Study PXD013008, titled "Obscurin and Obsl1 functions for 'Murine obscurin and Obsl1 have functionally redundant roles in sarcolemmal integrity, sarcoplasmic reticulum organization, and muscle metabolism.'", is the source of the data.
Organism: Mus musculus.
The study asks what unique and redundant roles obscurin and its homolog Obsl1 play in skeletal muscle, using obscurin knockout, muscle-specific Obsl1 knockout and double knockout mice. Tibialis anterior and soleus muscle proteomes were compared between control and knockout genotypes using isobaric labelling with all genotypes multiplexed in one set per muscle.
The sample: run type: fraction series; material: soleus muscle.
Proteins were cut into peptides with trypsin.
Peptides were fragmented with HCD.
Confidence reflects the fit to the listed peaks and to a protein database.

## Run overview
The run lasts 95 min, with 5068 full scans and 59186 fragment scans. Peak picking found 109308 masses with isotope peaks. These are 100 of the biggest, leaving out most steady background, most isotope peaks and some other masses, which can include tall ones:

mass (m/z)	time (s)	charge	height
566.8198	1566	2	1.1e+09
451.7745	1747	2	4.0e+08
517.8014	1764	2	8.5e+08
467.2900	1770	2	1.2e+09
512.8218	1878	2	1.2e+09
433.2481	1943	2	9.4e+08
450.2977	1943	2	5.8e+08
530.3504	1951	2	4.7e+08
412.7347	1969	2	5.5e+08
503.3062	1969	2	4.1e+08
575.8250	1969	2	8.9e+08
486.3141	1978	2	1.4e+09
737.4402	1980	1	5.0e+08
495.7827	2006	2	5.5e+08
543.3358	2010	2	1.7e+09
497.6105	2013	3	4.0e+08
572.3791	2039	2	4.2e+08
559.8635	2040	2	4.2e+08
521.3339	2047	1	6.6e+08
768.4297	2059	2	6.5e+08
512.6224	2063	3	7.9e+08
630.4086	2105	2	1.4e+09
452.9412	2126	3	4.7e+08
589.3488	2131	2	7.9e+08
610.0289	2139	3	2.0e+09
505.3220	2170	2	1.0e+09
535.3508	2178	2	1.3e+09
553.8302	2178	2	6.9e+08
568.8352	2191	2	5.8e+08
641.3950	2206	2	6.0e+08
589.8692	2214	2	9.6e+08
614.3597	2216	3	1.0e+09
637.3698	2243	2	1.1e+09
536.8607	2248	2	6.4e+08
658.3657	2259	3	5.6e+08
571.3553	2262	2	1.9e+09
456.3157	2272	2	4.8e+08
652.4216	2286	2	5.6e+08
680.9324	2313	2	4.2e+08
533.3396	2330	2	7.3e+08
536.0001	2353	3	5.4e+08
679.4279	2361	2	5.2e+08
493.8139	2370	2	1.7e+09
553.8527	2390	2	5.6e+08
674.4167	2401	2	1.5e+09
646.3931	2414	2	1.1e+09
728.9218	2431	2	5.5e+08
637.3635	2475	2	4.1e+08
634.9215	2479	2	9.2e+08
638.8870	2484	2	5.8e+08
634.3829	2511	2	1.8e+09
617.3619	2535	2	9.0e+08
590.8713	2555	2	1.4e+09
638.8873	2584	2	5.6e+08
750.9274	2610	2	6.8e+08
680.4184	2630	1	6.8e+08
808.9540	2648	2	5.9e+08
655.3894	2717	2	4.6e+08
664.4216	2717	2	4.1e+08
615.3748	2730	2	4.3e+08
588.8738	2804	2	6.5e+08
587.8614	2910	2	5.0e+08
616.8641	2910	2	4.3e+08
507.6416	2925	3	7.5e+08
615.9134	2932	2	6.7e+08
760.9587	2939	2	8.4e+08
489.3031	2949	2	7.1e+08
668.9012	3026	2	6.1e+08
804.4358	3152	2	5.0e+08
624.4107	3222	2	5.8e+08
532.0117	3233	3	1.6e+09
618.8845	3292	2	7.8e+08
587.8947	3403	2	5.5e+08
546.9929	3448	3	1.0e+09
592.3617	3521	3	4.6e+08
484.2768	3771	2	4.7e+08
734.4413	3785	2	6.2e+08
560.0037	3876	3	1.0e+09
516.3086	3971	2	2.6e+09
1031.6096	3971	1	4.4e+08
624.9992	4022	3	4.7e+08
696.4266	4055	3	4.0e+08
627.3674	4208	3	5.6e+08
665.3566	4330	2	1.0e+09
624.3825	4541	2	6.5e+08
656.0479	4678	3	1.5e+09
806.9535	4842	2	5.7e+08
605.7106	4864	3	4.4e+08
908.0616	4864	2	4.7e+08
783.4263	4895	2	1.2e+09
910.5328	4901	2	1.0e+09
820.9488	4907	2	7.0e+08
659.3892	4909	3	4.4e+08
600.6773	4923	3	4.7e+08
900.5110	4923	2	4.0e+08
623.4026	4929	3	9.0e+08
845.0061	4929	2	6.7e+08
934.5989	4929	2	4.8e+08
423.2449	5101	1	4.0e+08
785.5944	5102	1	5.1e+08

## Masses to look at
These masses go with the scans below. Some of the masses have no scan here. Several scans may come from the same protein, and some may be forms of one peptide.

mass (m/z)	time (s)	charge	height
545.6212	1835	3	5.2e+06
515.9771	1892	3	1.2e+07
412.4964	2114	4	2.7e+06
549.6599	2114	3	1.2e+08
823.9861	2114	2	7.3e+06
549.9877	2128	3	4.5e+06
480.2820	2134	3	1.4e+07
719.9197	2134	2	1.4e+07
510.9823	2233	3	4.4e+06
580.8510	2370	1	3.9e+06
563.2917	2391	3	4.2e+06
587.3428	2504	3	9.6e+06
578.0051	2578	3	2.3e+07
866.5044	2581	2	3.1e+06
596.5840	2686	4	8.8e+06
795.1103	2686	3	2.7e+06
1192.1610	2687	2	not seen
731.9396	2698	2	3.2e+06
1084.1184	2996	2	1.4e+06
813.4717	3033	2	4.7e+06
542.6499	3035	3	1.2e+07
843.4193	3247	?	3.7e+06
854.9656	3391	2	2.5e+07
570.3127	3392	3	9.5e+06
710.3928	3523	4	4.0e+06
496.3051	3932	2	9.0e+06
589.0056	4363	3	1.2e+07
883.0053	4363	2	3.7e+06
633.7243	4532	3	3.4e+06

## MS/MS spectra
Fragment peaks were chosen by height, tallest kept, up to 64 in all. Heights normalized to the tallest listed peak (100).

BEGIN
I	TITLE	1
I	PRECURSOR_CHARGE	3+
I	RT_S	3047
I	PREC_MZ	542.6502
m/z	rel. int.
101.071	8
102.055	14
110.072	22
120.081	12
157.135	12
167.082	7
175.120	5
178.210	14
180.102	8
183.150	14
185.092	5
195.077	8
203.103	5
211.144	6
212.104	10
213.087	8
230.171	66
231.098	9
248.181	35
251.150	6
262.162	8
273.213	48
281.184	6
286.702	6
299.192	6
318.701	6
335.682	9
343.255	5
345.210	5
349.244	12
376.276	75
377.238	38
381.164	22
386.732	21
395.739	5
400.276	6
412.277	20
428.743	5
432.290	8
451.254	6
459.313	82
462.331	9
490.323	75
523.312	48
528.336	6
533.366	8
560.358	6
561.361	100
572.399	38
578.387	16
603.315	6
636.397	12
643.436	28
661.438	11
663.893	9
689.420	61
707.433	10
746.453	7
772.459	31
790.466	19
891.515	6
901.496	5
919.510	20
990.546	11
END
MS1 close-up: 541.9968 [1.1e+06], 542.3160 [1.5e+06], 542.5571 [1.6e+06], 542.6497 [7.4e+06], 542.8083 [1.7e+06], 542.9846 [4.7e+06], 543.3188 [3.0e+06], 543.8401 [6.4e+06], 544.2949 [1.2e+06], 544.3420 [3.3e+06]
Leading candidate: (tmt)-FLAQTEALM(ox)K(tmt)
How sure: 0.99
Lower-ranked matches: n/a
Peak labels: {"376.28": "y1", "523.31": "y2", "262.16": "y2++", "636.40": "y3", "318.70": "y3++", "707.43": "y4", "377.24": "b1", "490.32": "b2", "561.36": "b3", "689.42": "b4", "790.47": "b5", "919.51": "b6", "990.55": "b7", "459.31": "y2-CH4SO", "572.40": "y3-CH4SO", "286.70": "y3-CH4SO++", "643.44": "y4-CH4SO", "772.46": "b5-H2O", "901.50": "b6-H2O", "349.24": "a1", "462.33": "a2", "533.37": "a3", "891.52": "a6", "203.10": "int(TE-CO)", "213.09": "int(TE-H2O)", "231.10": "int(TE)", "101.07": "immonium Q", "102.06": "immonium E", "120.08": "immonium F", "230.17": "cleaved tag"}

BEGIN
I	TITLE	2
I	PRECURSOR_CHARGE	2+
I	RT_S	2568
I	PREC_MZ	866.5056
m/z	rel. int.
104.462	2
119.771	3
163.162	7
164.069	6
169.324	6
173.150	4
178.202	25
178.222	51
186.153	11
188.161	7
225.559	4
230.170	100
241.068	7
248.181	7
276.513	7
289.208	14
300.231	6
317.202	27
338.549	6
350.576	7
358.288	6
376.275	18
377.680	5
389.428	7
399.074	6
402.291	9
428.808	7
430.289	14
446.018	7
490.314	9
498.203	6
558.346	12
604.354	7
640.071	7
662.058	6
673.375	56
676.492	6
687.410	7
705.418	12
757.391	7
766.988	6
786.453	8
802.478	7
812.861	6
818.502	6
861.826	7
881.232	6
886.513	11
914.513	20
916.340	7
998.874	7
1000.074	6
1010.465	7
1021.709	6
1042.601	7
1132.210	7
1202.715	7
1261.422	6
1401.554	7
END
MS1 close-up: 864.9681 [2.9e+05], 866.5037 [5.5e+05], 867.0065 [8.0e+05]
Leading candidate: (tmt)-SLQDLQLTNNK(tmt)
How sure: 0.99
Lower-ranked matches: n/a
Peak labels: {"376.28": "y1", "490.31": "y2", "604.35": "y3", "705.42": "y4", "818.50": "y5", "317.20": "b1", "430.29": "b2", "558.35": "b3", "673.38": "b4", "786.45": "b5", "914.51": "b6", "687.41": "y4-H2O", "1042.60": "y7-NH3", "289.21": "a1", "402.29": "a2", "886.51": "a6", "230.17": "cleaved tag"}

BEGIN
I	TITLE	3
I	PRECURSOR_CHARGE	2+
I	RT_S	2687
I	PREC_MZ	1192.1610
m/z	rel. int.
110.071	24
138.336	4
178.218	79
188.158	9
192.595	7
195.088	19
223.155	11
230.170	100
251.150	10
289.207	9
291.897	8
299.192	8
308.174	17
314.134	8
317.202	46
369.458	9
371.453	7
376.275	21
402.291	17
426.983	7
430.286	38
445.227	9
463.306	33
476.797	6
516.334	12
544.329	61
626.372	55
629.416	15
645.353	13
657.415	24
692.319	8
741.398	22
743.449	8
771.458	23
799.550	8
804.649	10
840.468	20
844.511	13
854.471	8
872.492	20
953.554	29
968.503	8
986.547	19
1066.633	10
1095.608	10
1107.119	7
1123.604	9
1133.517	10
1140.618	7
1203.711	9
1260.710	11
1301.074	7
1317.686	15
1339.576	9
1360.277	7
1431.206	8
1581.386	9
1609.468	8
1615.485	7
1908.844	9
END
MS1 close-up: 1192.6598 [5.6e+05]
Leading candidate: (tmt)-SLNLNTNHGHILVDYSK(tmt)
How sure: 0.99
Lower-ranked matches: n/a
Peak labels: {"376.28": "y1", "463.31": "y2", "626.37": "y3", "741.40": "y4", "840.47": "y5", "953.55": "y6", "1066.63": "y7", "1260.71": "y9", "317.20": "b1", "430.29": "b2", "544.33": "b3", "657.42": "b4", "771.46": "b5", "986.55": "b7", "1123.60": "b8", "1317.69": "b10", "289.21": "a1", "402.29": "a2", "516.33": "a3", "629.42": "a4", "1095.61": "a8", "195.09": "int(HG)", "223.16": "int(HI-CO)", "251.15": "int(HI)", "308.17": "int(GHI)", "445.23": "int(HGHI)", "110.07": "immonium H", "230.17": "cleaved tag"}

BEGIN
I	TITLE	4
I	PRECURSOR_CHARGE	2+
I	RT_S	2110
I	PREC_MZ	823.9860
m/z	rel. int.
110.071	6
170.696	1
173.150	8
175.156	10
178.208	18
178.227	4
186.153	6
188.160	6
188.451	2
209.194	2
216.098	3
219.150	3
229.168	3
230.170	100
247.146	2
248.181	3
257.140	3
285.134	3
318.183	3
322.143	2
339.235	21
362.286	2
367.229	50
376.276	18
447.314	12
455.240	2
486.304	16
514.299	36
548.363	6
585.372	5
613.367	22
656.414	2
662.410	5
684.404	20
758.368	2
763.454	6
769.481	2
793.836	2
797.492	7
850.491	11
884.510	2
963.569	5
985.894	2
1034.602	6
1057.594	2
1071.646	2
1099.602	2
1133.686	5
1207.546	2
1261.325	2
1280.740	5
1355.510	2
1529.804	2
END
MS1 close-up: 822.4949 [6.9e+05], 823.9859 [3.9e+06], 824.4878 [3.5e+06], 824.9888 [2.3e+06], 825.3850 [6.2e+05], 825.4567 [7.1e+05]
Leading candidate: (tmt)-HFVALSTNTAK(tmt)
How sure: 0.99
Lower-ranked matches: n/a
Peak labels: {"376.28": "y1", "447.31": "y2", "548.36": "y3", "662.41": "y4", "763.45": "y5", "850.49": "y6", "963.57": "y7", "1034.60": "y8", "1133.69": "y9", "1280.74": "y10", "367.23": "b1", "514.30": "b2", "613.37": "b3", "684.40": "b4", "797.49": "b5", "884.51": "b6", "1099.60": "b8", "339.24": "a1", "486.30": "a2", "585.37": "a3", "656.41": "a4", "216.10": "int(TN)", "219.15": "int(FV-CO)", "247.15": "int(FV)", "318.18": "int(FVA)", "110.07": "immonium H", "230.17": "cleaved tag"}

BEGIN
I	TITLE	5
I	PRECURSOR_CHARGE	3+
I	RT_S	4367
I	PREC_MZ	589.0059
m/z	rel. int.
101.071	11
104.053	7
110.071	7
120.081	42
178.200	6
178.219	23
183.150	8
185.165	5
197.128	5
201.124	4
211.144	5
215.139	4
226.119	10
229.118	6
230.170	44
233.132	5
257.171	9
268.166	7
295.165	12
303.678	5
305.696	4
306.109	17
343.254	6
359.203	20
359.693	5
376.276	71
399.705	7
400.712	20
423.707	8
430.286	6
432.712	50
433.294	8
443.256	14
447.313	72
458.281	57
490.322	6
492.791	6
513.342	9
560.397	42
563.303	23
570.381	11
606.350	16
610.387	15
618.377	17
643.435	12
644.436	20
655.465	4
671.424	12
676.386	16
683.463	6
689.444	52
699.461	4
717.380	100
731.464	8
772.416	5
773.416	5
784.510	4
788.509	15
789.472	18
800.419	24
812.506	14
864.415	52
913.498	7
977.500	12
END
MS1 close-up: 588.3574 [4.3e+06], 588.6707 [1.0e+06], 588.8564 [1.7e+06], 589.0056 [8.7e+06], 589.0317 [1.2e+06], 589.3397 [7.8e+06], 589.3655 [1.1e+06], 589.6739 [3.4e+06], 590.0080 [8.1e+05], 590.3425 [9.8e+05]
Leading candidate: (tmt)-EVMQM(ox)LVELAK(tmt)
How sure: 0.99
Lower-ranked matches: n/a
Peak labels: {"376.28": "y1", "447.31": "y2", "560.40": "y3", "689.44": "y4", "788.51": "y5", "458.28": "b2", "717.38": "b4", "864.42": "b5", "977.50": "b6", "671.42": "y4-H2O", "800.42": "b5-CH4SO", "913.50": "b6-CH4SO", "430.29": "a2", "201.12": "int(VE-CO)", "229.12": "int(VE)", "101.07": "immonium Q", "104.05": "immonium M", "230.17": "cleaved tag"}

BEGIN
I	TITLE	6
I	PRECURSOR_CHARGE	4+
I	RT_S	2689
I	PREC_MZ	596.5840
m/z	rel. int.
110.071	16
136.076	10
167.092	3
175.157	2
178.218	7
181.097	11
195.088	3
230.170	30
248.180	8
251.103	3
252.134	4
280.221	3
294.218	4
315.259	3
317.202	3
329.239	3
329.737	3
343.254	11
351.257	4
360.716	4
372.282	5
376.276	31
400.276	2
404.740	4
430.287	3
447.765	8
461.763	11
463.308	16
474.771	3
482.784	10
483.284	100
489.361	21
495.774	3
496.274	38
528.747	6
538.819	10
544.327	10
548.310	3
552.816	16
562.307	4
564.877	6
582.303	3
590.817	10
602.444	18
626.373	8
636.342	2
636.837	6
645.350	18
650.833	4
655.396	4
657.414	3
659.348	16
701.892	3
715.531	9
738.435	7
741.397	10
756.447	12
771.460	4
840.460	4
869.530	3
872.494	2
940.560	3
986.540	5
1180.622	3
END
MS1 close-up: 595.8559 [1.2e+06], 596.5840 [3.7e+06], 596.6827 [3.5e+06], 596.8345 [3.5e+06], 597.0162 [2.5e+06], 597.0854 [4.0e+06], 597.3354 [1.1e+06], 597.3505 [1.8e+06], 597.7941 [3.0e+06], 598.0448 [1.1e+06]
The same neutral mass as scan 3, in a different charge state and at about the same time. The peaks in common include scan 3's b4, b5, b7, y1, y2, y3, y4 and y5.
Leading candidate: (tmt)-SLNLNTNHGHILVDYSK(tmt)
How sure: 0.99
Lower-ranked matches: n/a
Peak labels: {"376.28": "y1", "463.31": "y2", "626.37": "y3", "741.40": "y4", "840.46": "y5", "317.20": "b1", "430.29": "b2", "544.33": "b3", "657.41": "b4", "771.46": "b5", "872.49": "b6", "986.54": "b7", "562.31": "b8++", "1180.62": "b9", "590.82": "b9++", "659.35": "b10++", "548.31": "b13+++", "582.30": "b9-NH3++", "650.83": "b10-NH3++", "110.07": "immonium H", "136.08": "immonium Y", "230.17": "cleaved tag"}

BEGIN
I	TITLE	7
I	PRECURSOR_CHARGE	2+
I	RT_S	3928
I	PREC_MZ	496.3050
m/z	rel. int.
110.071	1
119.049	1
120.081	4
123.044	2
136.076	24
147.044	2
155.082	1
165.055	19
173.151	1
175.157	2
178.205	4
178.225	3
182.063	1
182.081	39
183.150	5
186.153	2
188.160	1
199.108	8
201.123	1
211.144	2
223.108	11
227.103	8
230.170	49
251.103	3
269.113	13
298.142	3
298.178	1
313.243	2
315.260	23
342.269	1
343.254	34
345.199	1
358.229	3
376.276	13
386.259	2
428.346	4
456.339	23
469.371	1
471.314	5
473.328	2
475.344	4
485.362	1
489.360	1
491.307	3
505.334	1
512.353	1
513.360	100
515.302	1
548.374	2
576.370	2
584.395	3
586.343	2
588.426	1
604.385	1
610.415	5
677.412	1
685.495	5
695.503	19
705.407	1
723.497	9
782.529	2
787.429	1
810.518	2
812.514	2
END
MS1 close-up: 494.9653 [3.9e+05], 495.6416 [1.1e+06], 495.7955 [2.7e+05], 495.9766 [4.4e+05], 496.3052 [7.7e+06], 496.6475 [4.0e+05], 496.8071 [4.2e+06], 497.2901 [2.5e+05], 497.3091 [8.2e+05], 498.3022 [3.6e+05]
Leading candidate: (tmt)-ILGPLSY
How sure: 0.98
Lower-ranked matches: n/a
Peak labels: {"182.08": "y1", "269.11": "y2", "343.25": "b1", "456.34": "b2", "513.36": "b3", "610.42": "b4", "723.50": "b5", "251.10": "y2-H2O", "315.26": "a1", "428.35": "a2", "485.36": "a3", "695.50": "a5", "155.08": "int(GP)", "183.15": "int(PL-CO)", "201.12": "int(LS)", "211.14": "int(PL)", "298.18": "int(PLS)", "136.08": "immonium Y", "230.17": "cleaved tag"}

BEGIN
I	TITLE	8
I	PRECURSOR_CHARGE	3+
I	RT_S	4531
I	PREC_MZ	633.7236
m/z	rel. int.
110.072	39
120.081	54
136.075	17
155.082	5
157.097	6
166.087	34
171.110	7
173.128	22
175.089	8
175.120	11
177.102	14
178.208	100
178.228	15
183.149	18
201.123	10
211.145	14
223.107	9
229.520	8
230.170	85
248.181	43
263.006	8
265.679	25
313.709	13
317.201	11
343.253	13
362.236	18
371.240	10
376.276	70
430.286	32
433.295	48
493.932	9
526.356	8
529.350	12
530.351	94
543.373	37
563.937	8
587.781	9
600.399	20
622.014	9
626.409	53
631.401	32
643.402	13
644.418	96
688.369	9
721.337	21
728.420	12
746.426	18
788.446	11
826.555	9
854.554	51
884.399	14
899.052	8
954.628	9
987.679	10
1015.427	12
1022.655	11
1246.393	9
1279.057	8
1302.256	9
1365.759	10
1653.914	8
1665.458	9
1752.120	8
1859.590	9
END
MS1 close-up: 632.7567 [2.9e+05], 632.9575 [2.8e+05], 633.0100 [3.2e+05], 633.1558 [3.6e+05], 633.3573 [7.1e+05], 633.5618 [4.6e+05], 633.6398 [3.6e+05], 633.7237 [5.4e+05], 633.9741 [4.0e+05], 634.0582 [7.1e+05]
Leading candidate: (tmt)-SILTPLVSLDTPGK(tmt)
How sure: 0.99
Lower-ranked matches: n/a
Peak labels: {"376.28": "y1", "433.30": "y2", "530.35": "y3", "265.68": "y3++", "631.40": "y4", "746.43": "y5", "317.20": "b1", "430.29": "b2", "543.37": "b3", "644.42": "b4", "854.55": "b6", "728.42": "y5-H2O", "626.41": "b4-H2O", "826.56": "a6", "155.08": "int(PG)", "173.13": "int(SL-CO)", "183.15": "int(PL-CO)", "201.12": "int(SL)", "211.15": "int(PL)", "230.17": "cleaved tag"}

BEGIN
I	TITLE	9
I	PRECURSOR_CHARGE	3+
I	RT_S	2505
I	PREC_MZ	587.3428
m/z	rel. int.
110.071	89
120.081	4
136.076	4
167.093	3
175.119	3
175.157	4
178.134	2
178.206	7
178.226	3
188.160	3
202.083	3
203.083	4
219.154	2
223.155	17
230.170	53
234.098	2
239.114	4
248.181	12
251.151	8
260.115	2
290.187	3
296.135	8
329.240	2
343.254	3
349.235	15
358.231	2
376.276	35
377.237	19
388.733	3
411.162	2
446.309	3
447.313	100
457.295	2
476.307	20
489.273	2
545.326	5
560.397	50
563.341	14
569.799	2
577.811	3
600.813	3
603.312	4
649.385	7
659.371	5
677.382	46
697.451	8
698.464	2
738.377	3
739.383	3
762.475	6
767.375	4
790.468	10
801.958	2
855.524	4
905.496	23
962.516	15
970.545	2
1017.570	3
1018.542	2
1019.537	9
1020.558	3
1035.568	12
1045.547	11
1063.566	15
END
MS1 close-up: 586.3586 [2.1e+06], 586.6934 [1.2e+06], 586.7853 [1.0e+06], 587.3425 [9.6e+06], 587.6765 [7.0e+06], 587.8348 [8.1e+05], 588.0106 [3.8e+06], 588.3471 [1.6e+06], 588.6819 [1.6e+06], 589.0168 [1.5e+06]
Leading candidate: (tmt)-FVSNIDGTHIAK(tmt)
How sure: 0.99
Lower-ranked matches: n/a
Peak labels: {"376.28": "y1", "447.31": "y2", "560.40": "y3", "697.45": "y4", "349.24": "y4++", "855.52": "y6", "970.55": "y7", "377.24": "b1", "476.31": "b2", "563.34": "b3", "677.38": "b4", "790.47": "b5", "905.50": "b6", "962.52": "b7", "1063.57": "b8", "600.81": "b9++", "545.33": "b3-H2O", "659.37": "b4-H2O", "1045.55": "b8-H2O", "649.39": "a4", "762.48": "a5", "1035.57": "a8", "202.08": "int(SN)", "223.16": "int(HI-CO)", "239.11": "int(TH)", "251.15": "int(HI)", "296.14": "int(GTH)", "411.16": "int(DGTH)", "110.07": "immonium H", "120.08": "immonium F", "230.17": "cleaved tag"}

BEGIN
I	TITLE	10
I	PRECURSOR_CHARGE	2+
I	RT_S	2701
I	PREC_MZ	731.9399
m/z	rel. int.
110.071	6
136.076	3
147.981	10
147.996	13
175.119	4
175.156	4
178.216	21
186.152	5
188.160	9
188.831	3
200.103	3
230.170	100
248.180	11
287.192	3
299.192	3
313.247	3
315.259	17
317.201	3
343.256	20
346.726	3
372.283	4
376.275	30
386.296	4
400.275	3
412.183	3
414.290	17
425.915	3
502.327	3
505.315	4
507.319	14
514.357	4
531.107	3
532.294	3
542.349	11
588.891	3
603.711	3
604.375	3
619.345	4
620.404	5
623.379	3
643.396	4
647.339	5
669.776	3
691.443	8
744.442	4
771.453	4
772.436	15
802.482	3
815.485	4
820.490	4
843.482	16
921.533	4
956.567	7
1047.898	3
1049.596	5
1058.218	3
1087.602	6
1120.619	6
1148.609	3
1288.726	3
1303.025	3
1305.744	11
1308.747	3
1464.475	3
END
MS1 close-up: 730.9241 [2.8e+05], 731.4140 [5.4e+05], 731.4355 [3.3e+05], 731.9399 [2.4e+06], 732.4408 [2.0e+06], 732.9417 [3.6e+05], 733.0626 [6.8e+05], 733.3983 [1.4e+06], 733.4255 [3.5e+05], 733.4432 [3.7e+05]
Leading candidate: (tmt)-LAQTEALMK(tmt)
How sure: 0.99
Lower-ranked matches: n/a
Peak labels: {"376.28": "y1", "507.32": "y2", "620.40": "y3", "691.44": "y4", "820.49": "y5", "921.53": "y6", "1049.60": "y7", "1120.62": "y8", "343.26": "b1", "414.29": "b2", "542.35": "b3", "643.40": "b4", "772.44": "b5", "843.48": "b6", "956.57": "b7", "1087.60": "b8", "802.48": "y5-H2O", "315.26": "a1", "386.30": "a2", "514.36": "a3", "815.49": "a6", "200.10": "int(AQ)", "230.17": "cleaved tag"}

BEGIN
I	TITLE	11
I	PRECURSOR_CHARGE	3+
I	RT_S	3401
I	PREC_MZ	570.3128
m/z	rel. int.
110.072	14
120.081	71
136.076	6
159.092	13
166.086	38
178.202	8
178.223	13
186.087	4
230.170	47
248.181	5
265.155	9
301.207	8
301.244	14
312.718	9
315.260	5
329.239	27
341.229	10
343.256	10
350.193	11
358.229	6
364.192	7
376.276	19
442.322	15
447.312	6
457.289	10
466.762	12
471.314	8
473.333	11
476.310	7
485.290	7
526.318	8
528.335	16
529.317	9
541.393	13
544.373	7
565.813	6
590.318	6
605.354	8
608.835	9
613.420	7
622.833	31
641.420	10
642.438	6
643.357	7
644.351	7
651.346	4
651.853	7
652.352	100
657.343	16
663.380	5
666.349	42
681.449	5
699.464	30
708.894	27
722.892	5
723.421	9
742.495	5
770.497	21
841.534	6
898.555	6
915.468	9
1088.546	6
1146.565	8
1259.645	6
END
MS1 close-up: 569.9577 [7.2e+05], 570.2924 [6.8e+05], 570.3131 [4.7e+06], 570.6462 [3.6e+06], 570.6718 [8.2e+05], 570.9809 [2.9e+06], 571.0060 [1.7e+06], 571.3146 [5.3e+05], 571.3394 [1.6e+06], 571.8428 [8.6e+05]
Leading candidate: (tmt)-VFEGNRPTNSIVF
How sure: 0.99
Lower-ranked matches: n/a
Peak labels: {"166.09": "y1", "265.16": "y2", "329.24": "b1", "476.31": "b2", "605.35": "b3", "466.76": "b6++", "565.81": "b8++", "622.83": "b9++", "666.35": "b10++", "722.89": "b11++", "657.34": "b10-H2O++", "301.24": "a1", "120.08": "immonium F", "230.17": "cleaved tag"}

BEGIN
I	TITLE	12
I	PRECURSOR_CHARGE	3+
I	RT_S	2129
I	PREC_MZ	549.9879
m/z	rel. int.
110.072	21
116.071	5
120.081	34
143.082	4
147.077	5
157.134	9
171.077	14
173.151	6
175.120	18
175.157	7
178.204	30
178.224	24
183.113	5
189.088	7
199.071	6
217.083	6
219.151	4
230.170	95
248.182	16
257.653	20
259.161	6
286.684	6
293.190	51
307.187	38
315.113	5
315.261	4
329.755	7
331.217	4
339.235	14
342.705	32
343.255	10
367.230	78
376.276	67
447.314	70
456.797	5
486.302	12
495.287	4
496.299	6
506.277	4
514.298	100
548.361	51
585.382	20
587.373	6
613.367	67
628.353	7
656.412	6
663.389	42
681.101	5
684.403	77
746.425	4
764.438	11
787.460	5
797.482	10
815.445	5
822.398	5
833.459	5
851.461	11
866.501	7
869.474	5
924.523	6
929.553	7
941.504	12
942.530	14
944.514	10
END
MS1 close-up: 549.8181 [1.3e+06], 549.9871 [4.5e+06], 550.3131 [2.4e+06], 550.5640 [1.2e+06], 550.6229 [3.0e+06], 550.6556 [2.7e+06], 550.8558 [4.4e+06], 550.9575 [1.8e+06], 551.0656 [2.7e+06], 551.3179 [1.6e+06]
Compared with scan 4, the neutral mass is about 0.98 Da heavier. Shared peaks include that scan's b1, b2, b3, b4, b5, y1, y2 and y3. Shifted by that mass: that scan's y4 to 663.39, y5 to 764.44, y6 to 851.46.
Leading candidate: (tmt)-HFVALSTN(deam)TAK(tmt)
How sure: 0.99
Lower-ranked matches: n/a
Peak labels: {"376.28": "y1", "447.31": "y2", "548.36": "y3", "663.39": "y4", "764.44": "y5", "851.46": "y6", "367.23": "b1", "514.30": "b2", "257.65": "b2++", "613.37": "b3", "307.19": "b3++", "684.40": "b4", "342.71": "b4++", "797.48": "b5", "746.43": "y5-H2O", "833.46": "y6-H2O", "339.24": "a1", "486.30": "a2", "656.41": "a4", "171.08": "int(ST-H2O)", "189.09": "int(ST)", "199.07": "int(TN(deam)-H2O)", "217.08": "int(TN(deam))", "110.07": "immonium H", "120.08": "immonium F", "230.17": "cleaved tag"}

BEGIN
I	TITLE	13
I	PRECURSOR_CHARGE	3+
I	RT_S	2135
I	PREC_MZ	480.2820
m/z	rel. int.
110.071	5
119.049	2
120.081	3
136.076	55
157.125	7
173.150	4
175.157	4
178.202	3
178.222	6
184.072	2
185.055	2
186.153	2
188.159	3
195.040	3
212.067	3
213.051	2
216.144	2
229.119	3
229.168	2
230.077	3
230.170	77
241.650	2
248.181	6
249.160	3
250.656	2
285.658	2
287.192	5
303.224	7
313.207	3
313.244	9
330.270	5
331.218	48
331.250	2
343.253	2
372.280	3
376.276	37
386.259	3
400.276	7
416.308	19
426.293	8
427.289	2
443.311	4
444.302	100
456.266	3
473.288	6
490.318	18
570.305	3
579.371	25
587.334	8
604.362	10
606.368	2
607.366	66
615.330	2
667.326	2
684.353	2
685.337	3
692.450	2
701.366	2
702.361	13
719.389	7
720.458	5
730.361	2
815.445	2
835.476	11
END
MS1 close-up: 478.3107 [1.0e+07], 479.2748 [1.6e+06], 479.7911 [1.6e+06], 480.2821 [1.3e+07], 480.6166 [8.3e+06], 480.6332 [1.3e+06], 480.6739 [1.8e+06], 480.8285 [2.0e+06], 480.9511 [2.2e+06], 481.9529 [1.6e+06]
Leading candidate: (tmt)-TLYLDNNK(tmt)
How sure: 0.99
Lower-ranked matches: n/a
Peak labels: {"376.28": "y1", "490.32": "y2", "604.36": "y3", "719.39": "y4", "331.22": "b1", "444.30": "b2", "607.37": "b3", "835.48": "b5", "473.29": "y2-NH3", "587.33": "y3-NH3", "702.36": "y4-NH3", "815.45": "y5-NH3", "426.29": "b2-H2O", "303.22": "a1", "416.31": "a2", "579.37": "a3", "229.12": "int(LD)", "230.08": "int(DN)", "136.08": "immonium Y", "230.17": "cleaved tag"}

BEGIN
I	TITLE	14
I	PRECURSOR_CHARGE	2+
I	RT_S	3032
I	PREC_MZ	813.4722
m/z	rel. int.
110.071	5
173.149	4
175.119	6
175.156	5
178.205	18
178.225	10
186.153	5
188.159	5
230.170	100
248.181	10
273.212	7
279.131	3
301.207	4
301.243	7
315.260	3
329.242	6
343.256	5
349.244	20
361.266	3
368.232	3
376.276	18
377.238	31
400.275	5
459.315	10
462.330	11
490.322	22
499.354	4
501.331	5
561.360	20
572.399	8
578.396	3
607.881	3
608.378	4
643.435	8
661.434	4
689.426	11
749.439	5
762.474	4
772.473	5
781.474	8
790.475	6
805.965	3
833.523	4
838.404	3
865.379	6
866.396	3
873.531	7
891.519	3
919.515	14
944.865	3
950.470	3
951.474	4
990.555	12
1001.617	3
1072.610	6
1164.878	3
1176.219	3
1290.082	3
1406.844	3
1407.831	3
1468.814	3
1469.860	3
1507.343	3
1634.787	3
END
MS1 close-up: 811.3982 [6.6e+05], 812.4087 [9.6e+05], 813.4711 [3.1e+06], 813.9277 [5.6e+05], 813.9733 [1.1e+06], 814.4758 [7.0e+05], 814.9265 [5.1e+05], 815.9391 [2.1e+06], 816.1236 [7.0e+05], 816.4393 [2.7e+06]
Same neutral mass as scan 1, in a different charge state and at about the same time. Recurring here: that scan's b1, b2, b3, b4, b5, b6, b7 and y1.
Leading candidate: (tmt)-FLAQTEALM(ox)K(tmt)
How sure: 0.99
Lower-ranked matches: n/a
Peak labels: {"376.28": "y1", "377.24": "b1", "490.32": "b2", "561.36": "b3", "689.43": "b4", "790.48": "b5", "919.52": "b6", "990.56": "b7", "459.32": "y2-CH4SO", "572.40": "y3-CH4SO", "643.44": "y4-CH4SO", "873.53": "y6-CH4SO", "349.24": "a1", "462.33": "a2", "762.47": "a5", "891.52": "a6", "781.47": "parent-CH4SO++", "230.17": "cleaved tag"}

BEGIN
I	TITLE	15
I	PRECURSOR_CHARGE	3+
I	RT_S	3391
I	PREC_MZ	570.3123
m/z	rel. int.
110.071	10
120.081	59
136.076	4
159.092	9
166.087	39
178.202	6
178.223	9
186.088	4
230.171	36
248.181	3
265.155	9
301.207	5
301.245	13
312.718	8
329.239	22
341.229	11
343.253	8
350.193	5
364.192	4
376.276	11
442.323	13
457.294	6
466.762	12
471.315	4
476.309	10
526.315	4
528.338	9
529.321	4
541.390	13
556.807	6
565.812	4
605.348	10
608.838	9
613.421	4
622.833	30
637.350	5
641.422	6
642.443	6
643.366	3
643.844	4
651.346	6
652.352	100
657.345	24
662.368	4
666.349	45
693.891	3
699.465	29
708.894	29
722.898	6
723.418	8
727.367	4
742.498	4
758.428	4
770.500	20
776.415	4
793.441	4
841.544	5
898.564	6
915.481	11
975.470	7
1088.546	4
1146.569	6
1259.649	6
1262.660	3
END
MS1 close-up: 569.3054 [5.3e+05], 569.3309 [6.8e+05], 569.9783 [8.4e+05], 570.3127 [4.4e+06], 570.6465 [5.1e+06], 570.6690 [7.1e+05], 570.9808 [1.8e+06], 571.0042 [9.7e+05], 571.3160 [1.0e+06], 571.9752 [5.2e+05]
The same precursor as scan 11 and at about the same time. Shared peaks include that scan's b3, b6++, b8++, b9++, b10++, b11++, y1 and y2.
Leading candidate: (tmt)-VFEGNRPTNSIVF
How sure: 0.99
Lower-ranked matches: n/a
Peak labels: {"166.09": "y1", "265.16": "y2", "329.24": "b1", "476.31": "b2", "605.35": "b3", "662.37": "b4", "776.42": "b5", "466.76": "b6++", "565.81": "b8++", "622.83": "b9++", "666.35": "b10++", "722.90": "b11++", "915.48": "b6-NH3", "556.81": "b8-H2O++", "657.35": "b10-H2O++", "301.25": "a1", "120.08": "immonium F", "230.17": "cleaved tag"}

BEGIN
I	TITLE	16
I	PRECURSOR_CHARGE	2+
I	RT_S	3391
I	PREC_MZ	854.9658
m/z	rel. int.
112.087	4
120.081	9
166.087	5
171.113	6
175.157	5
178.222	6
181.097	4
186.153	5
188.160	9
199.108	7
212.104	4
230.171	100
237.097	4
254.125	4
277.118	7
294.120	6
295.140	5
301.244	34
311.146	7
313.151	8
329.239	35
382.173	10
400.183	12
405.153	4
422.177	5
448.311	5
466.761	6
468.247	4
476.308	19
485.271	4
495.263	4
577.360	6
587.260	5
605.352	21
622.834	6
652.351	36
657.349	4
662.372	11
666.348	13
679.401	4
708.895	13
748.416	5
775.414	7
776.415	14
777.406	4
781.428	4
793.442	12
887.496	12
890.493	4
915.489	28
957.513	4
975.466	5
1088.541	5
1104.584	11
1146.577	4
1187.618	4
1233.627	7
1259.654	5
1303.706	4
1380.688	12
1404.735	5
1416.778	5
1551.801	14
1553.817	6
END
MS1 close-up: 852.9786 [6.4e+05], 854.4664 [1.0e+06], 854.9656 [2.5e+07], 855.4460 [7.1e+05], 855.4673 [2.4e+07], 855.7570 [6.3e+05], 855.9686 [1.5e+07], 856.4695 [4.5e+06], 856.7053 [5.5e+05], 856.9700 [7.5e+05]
The same neutral mass as scan 11, in a different charge state and at about the same time. Recurring here: that scan's b1, b2, b3, b6++, b9++, b10++ and y1.
Leading candidate: (tmt)-VFEGNRPTNSIVF
How sure: 0.99
Lower-ranked matches: n/a
Peak labels: {"166.09": "y1", "777.41": "y7", "1104.58": "y10", "1233.63": "y11", "1380.69": "y12", "329.24": "b1", "476.31": "b2", "605.35": "b3", "662.37": "b4", "776.42": "b5", "466.76": "b6++", "622.83": "b9++", "666.35": "b10++", "915.49": "b6-NH3", "657.35": "b10-H2O++", "301.24": "a1", "448.31": "a2", "577.36": "a3", "748.42": "a5", "295.14": "int(PTN-H2O)", "313.15": "int(PTN)", "400.18": "int(PTNS)", "112.09": "immonium R-NH3", "120.08": "immonium F", "230.17": "cleaved tag"}

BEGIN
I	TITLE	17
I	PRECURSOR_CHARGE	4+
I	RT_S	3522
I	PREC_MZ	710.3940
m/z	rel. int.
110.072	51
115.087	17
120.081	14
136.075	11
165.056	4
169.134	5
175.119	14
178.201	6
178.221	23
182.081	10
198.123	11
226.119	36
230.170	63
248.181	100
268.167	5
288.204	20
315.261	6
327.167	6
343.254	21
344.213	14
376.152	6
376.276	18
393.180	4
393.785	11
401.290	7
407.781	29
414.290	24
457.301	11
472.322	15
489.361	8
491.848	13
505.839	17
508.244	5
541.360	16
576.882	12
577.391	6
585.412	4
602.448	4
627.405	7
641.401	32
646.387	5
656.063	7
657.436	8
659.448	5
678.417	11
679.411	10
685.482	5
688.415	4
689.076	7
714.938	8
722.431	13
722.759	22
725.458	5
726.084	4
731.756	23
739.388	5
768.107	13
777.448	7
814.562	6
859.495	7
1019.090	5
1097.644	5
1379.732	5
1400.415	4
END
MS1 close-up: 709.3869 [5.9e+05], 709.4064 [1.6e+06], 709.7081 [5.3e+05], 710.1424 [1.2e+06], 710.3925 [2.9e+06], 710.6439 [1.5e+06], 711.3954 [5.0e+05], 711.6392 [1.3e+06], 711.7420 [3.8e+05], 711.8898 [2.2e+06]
Leading candidate: unknown

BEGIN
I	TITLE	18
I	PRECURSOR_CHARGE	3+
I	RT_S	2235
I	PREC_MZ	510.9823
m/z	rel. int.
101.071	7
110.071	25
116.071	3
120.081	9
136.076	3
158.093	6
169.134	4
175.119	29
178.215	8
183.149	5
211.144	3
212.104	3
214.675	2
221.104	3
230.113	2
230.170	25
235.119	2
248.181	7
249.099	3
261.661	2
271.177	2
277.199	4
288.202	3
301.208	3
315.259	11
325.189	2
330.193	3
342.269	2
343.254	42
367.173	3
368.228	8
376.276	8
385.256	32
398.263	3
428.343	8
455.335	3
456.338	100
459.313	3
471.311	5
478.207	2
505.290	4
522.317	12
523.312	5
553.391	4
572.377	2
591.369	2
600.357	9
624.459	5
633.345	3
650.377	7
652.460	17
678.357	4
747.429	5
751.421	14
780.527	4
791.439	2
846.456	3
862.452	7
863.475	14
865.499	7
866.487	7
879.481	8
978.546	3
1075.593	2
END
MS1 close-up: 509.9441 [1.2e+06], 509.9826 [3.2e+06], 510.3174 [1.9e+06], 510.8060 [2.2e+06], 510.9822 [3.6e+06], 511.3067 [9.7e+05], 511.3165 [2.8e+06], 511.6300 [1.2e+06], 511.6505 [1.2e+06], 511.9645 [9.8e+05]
Leading candidate: (tmt)-LIPVQTQHPIR
How sure: 0.99
Lower-ranked matches: n/a
Peak labels: {"175.12": "y1", "288.20": "y2", "385.26": "y3", "522.32": "y4", "261.66": "y4++", "650.38": "y5", "751.42": "y6", "879.48": "y7", "978.55": "y8", "1075.59": "y9", "343.25": "b1", "456.34": "b2", "553.39": "b3", "652.46": "b4", "158.09": "y1-NH3", "271.18": "y2-NH3", "368.23": "y3-NH3", "505.29": "y4-NH3", "633.35": "y5-NH3", "862.45": "y7-NH3", "315.26": "a1", "428.34": "a2", "183.15": "int(IP-CO)", "211.14": "int(IP)", "212.10": "int(QT-H2O)", "230.11": "int(QT)", "235.12": "int(HP)", "325.19": "int(PVQ)", "367.17": "int(TQH)", "101.07": "immonium Q", "110.07": "immonium H", "230.17": "cleaved tag"}

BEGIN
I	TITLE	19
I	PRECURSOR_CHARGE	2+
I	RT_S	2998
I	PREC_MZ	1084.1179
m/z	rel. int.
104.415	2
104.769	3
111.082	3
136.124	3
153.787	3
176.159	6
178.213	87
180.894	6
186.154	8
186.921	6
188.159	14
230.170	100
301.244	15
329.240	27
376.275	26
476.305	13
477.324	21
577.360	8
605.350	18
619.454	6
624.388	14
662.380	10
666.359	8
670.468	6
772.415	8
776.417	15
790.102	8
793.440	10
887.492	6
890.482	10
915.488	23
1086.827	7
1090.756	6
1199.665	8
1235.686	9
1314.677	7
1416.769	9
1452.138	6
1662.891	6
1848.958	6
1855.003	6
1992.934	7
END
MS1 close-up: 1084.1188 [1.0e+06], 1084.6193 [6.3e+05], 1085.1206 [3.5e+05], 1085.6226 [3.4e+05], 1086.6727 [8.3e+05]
Against scan 16, the neutral mass is about 458.30 Da heavier. Recurring here: scan 16's b1, b2, b3, b4, b5 and b10++. Moved by the same mass: that scan's y1 to 624.39 (y3 here).
Leading candidate: (tmt)-VFEGNRPTNSIVFTK(tmt)
How sure: 0.99
Lower-ranked matches: n/a
Peak labels: {"376.28": "y1", "477.32": "y2", "624.39": "y3", "329.24": "b1", "476.31": "b2", "605.35": "b3", "662.38": "b4", "776.42": "b5", "666.36": "b10++", "772.42": "b12++", "915.49": "b6-NH3", "1314.68": "b10-NH3", "887.49": "b14-H2O++", "301.24": "a1", "577.36": "a3", "230.17": "cleaved tag"}

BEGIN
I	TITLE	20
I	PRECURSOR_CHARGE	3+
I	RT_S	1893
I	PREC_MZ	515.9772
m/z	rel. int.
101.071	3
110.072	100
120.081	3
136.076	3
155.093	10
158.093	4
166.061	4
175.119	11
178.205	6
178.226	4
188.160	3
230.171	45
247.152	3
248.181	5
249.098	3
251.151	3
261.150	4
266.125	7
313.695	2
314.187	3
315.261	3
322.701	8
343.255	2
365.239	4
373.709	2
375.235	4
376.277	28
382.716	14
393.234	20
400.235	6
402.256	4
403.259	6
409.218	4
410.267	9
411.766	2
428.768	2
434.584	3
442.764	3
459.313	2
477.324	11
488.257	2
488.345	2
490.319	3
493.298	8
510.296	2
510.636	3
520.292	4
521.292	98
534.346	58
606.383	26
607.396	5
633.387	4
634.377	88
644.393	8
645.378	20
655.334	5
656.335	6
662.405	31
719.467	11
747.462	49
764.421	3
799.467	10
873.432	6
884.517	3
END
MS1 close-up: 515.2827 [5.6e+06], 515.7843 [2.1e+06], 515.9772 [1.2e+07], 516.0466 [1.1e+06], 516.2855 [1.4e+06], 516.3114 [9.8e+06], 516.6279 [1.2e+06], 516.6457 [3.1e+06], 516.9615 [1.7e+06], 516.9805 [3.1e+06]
Leading candidate: (tmt)-YQLIHQGTK(tmt)
How sure: 0.99
Lower-ranked matches: n/a
Peak labels: {"376.28": "y1", "477.32": "y2", "534.35": "y3", "662.41": "y4", "799.47": "y5", "400.24": "y5++", "393.23": "b1", "521.29": "b2", "634.38": "b3", "747.46": "b4", "884.52": "b5", "442.76": "b5++", "459.31": "y2-H2O", "644.39": "y4-H2O", "645.38": "y4-NH3", "322.70": "y4-H2O++", "365.24": "a1", "493.30": "a2", "606.38": "a3", "719.47": "a4", "251.15": "int(IH)", "266.13": "int(HQ)", "101.07": "immonium Q", "110.07": "immonium H", "136.08": "immonium Y", "230.17": "cleaved tag"}

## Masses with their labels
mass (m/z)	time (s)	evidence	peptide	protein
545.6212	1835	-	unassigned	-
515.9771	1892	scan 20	(tmt)-YQLIHQGTK(tmt)	Gpi
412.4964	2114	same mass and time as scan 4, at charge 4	(tmt)-HFVALSTNTAK(tmt)	Gpi
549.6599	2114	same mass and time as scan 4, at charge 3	(tmt)-HFVALSTNTAK(tmt)	Gpi
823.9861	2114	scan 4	(tmt)-HFVALSTNTAK(tmt)	Gpi
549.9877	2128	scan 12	(tmt)-HFVALSTN(deam)TAK(tmt)	Gpi
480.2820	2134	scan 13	(tmt)-TLYLDNNK(tmt)	Lum
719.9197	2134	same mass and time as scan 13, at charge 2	(tmt)-TLYLDNNK(tmt)	Lum
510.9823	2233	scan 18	(tmt)-LIPVQTQHPIR	Gpi
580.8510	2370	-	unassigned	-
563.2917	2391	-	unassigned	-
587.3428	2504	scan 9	(tmt)-FVSNIDGTHIAK(tmt)	Gpi
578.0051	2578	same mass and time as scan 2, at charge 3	(tmt)-SLQDLQLTNNK(tmt)	Lum
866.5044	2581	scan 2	(tmt)-SLQDLQLTNNK(tmt)	Lum
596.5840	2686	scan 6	(tmt)-SLNLNTNHGHILVDYSK(tmt)	Gpi
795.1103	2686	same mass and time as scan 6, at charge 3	(tmt)-SLNLNTNHGHILVDYSK(tmt)	Gpi
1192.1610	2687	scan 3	(tmt)-SLNLNTNHGHILVDYSK(tmt)	Gpi
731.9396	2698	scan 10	(tmt)-LAQTEALMK(tmt)	Gpi
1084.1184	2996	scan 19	(tmt)-VFEGNRPTNSIVFTK(tmt)	Gpi
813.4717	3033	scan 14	(tmt)-FLAQTEALM(ox)K(tmt)	Gpi
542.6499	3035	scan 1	(tmt)-FLAQTEALM(ox)K(tmt)	Gpi
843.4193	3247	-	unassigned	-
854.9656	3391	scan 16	(tmt)-VFEGNRPTNSIVF	Gpi
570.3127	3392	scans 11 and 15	(tmt)-VFEGNRPTNSIVF	Gpi
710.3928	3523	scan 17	unassigned	-
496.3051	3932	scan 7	(tmt)-ILGPLSY	Lum
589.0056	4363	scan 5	(tmt)-EVMQM(ox)LVELAK(tmt)	Gpi
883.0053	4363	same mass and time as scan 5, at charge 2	(tmt)-EVMQM(ox)LVELAK(tmt)	Gpi
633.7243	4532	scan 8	(tmt)-SILTPLVSLDTPGK(tmt)	Glod4

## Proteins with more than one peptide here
- Scans 1, 3, 4, 5, 6, 9, 10, 11, 12, 14, 15, 16, 18, 19 and 20: 10 peptides of Glucose-6-phosphate isomerase (Gpi, P06745). These scans cover residues 41-57, 63-73, 183-194, 242-252, 392-400, 407-417, 429-438 and 467-481 of its 558 residues.
- Scans 2, 7 and 13: 3 peptides of Lumican (Lum, P51885). These scans cover residues 138-148, 209-216 and 297-303 of its 338 residues.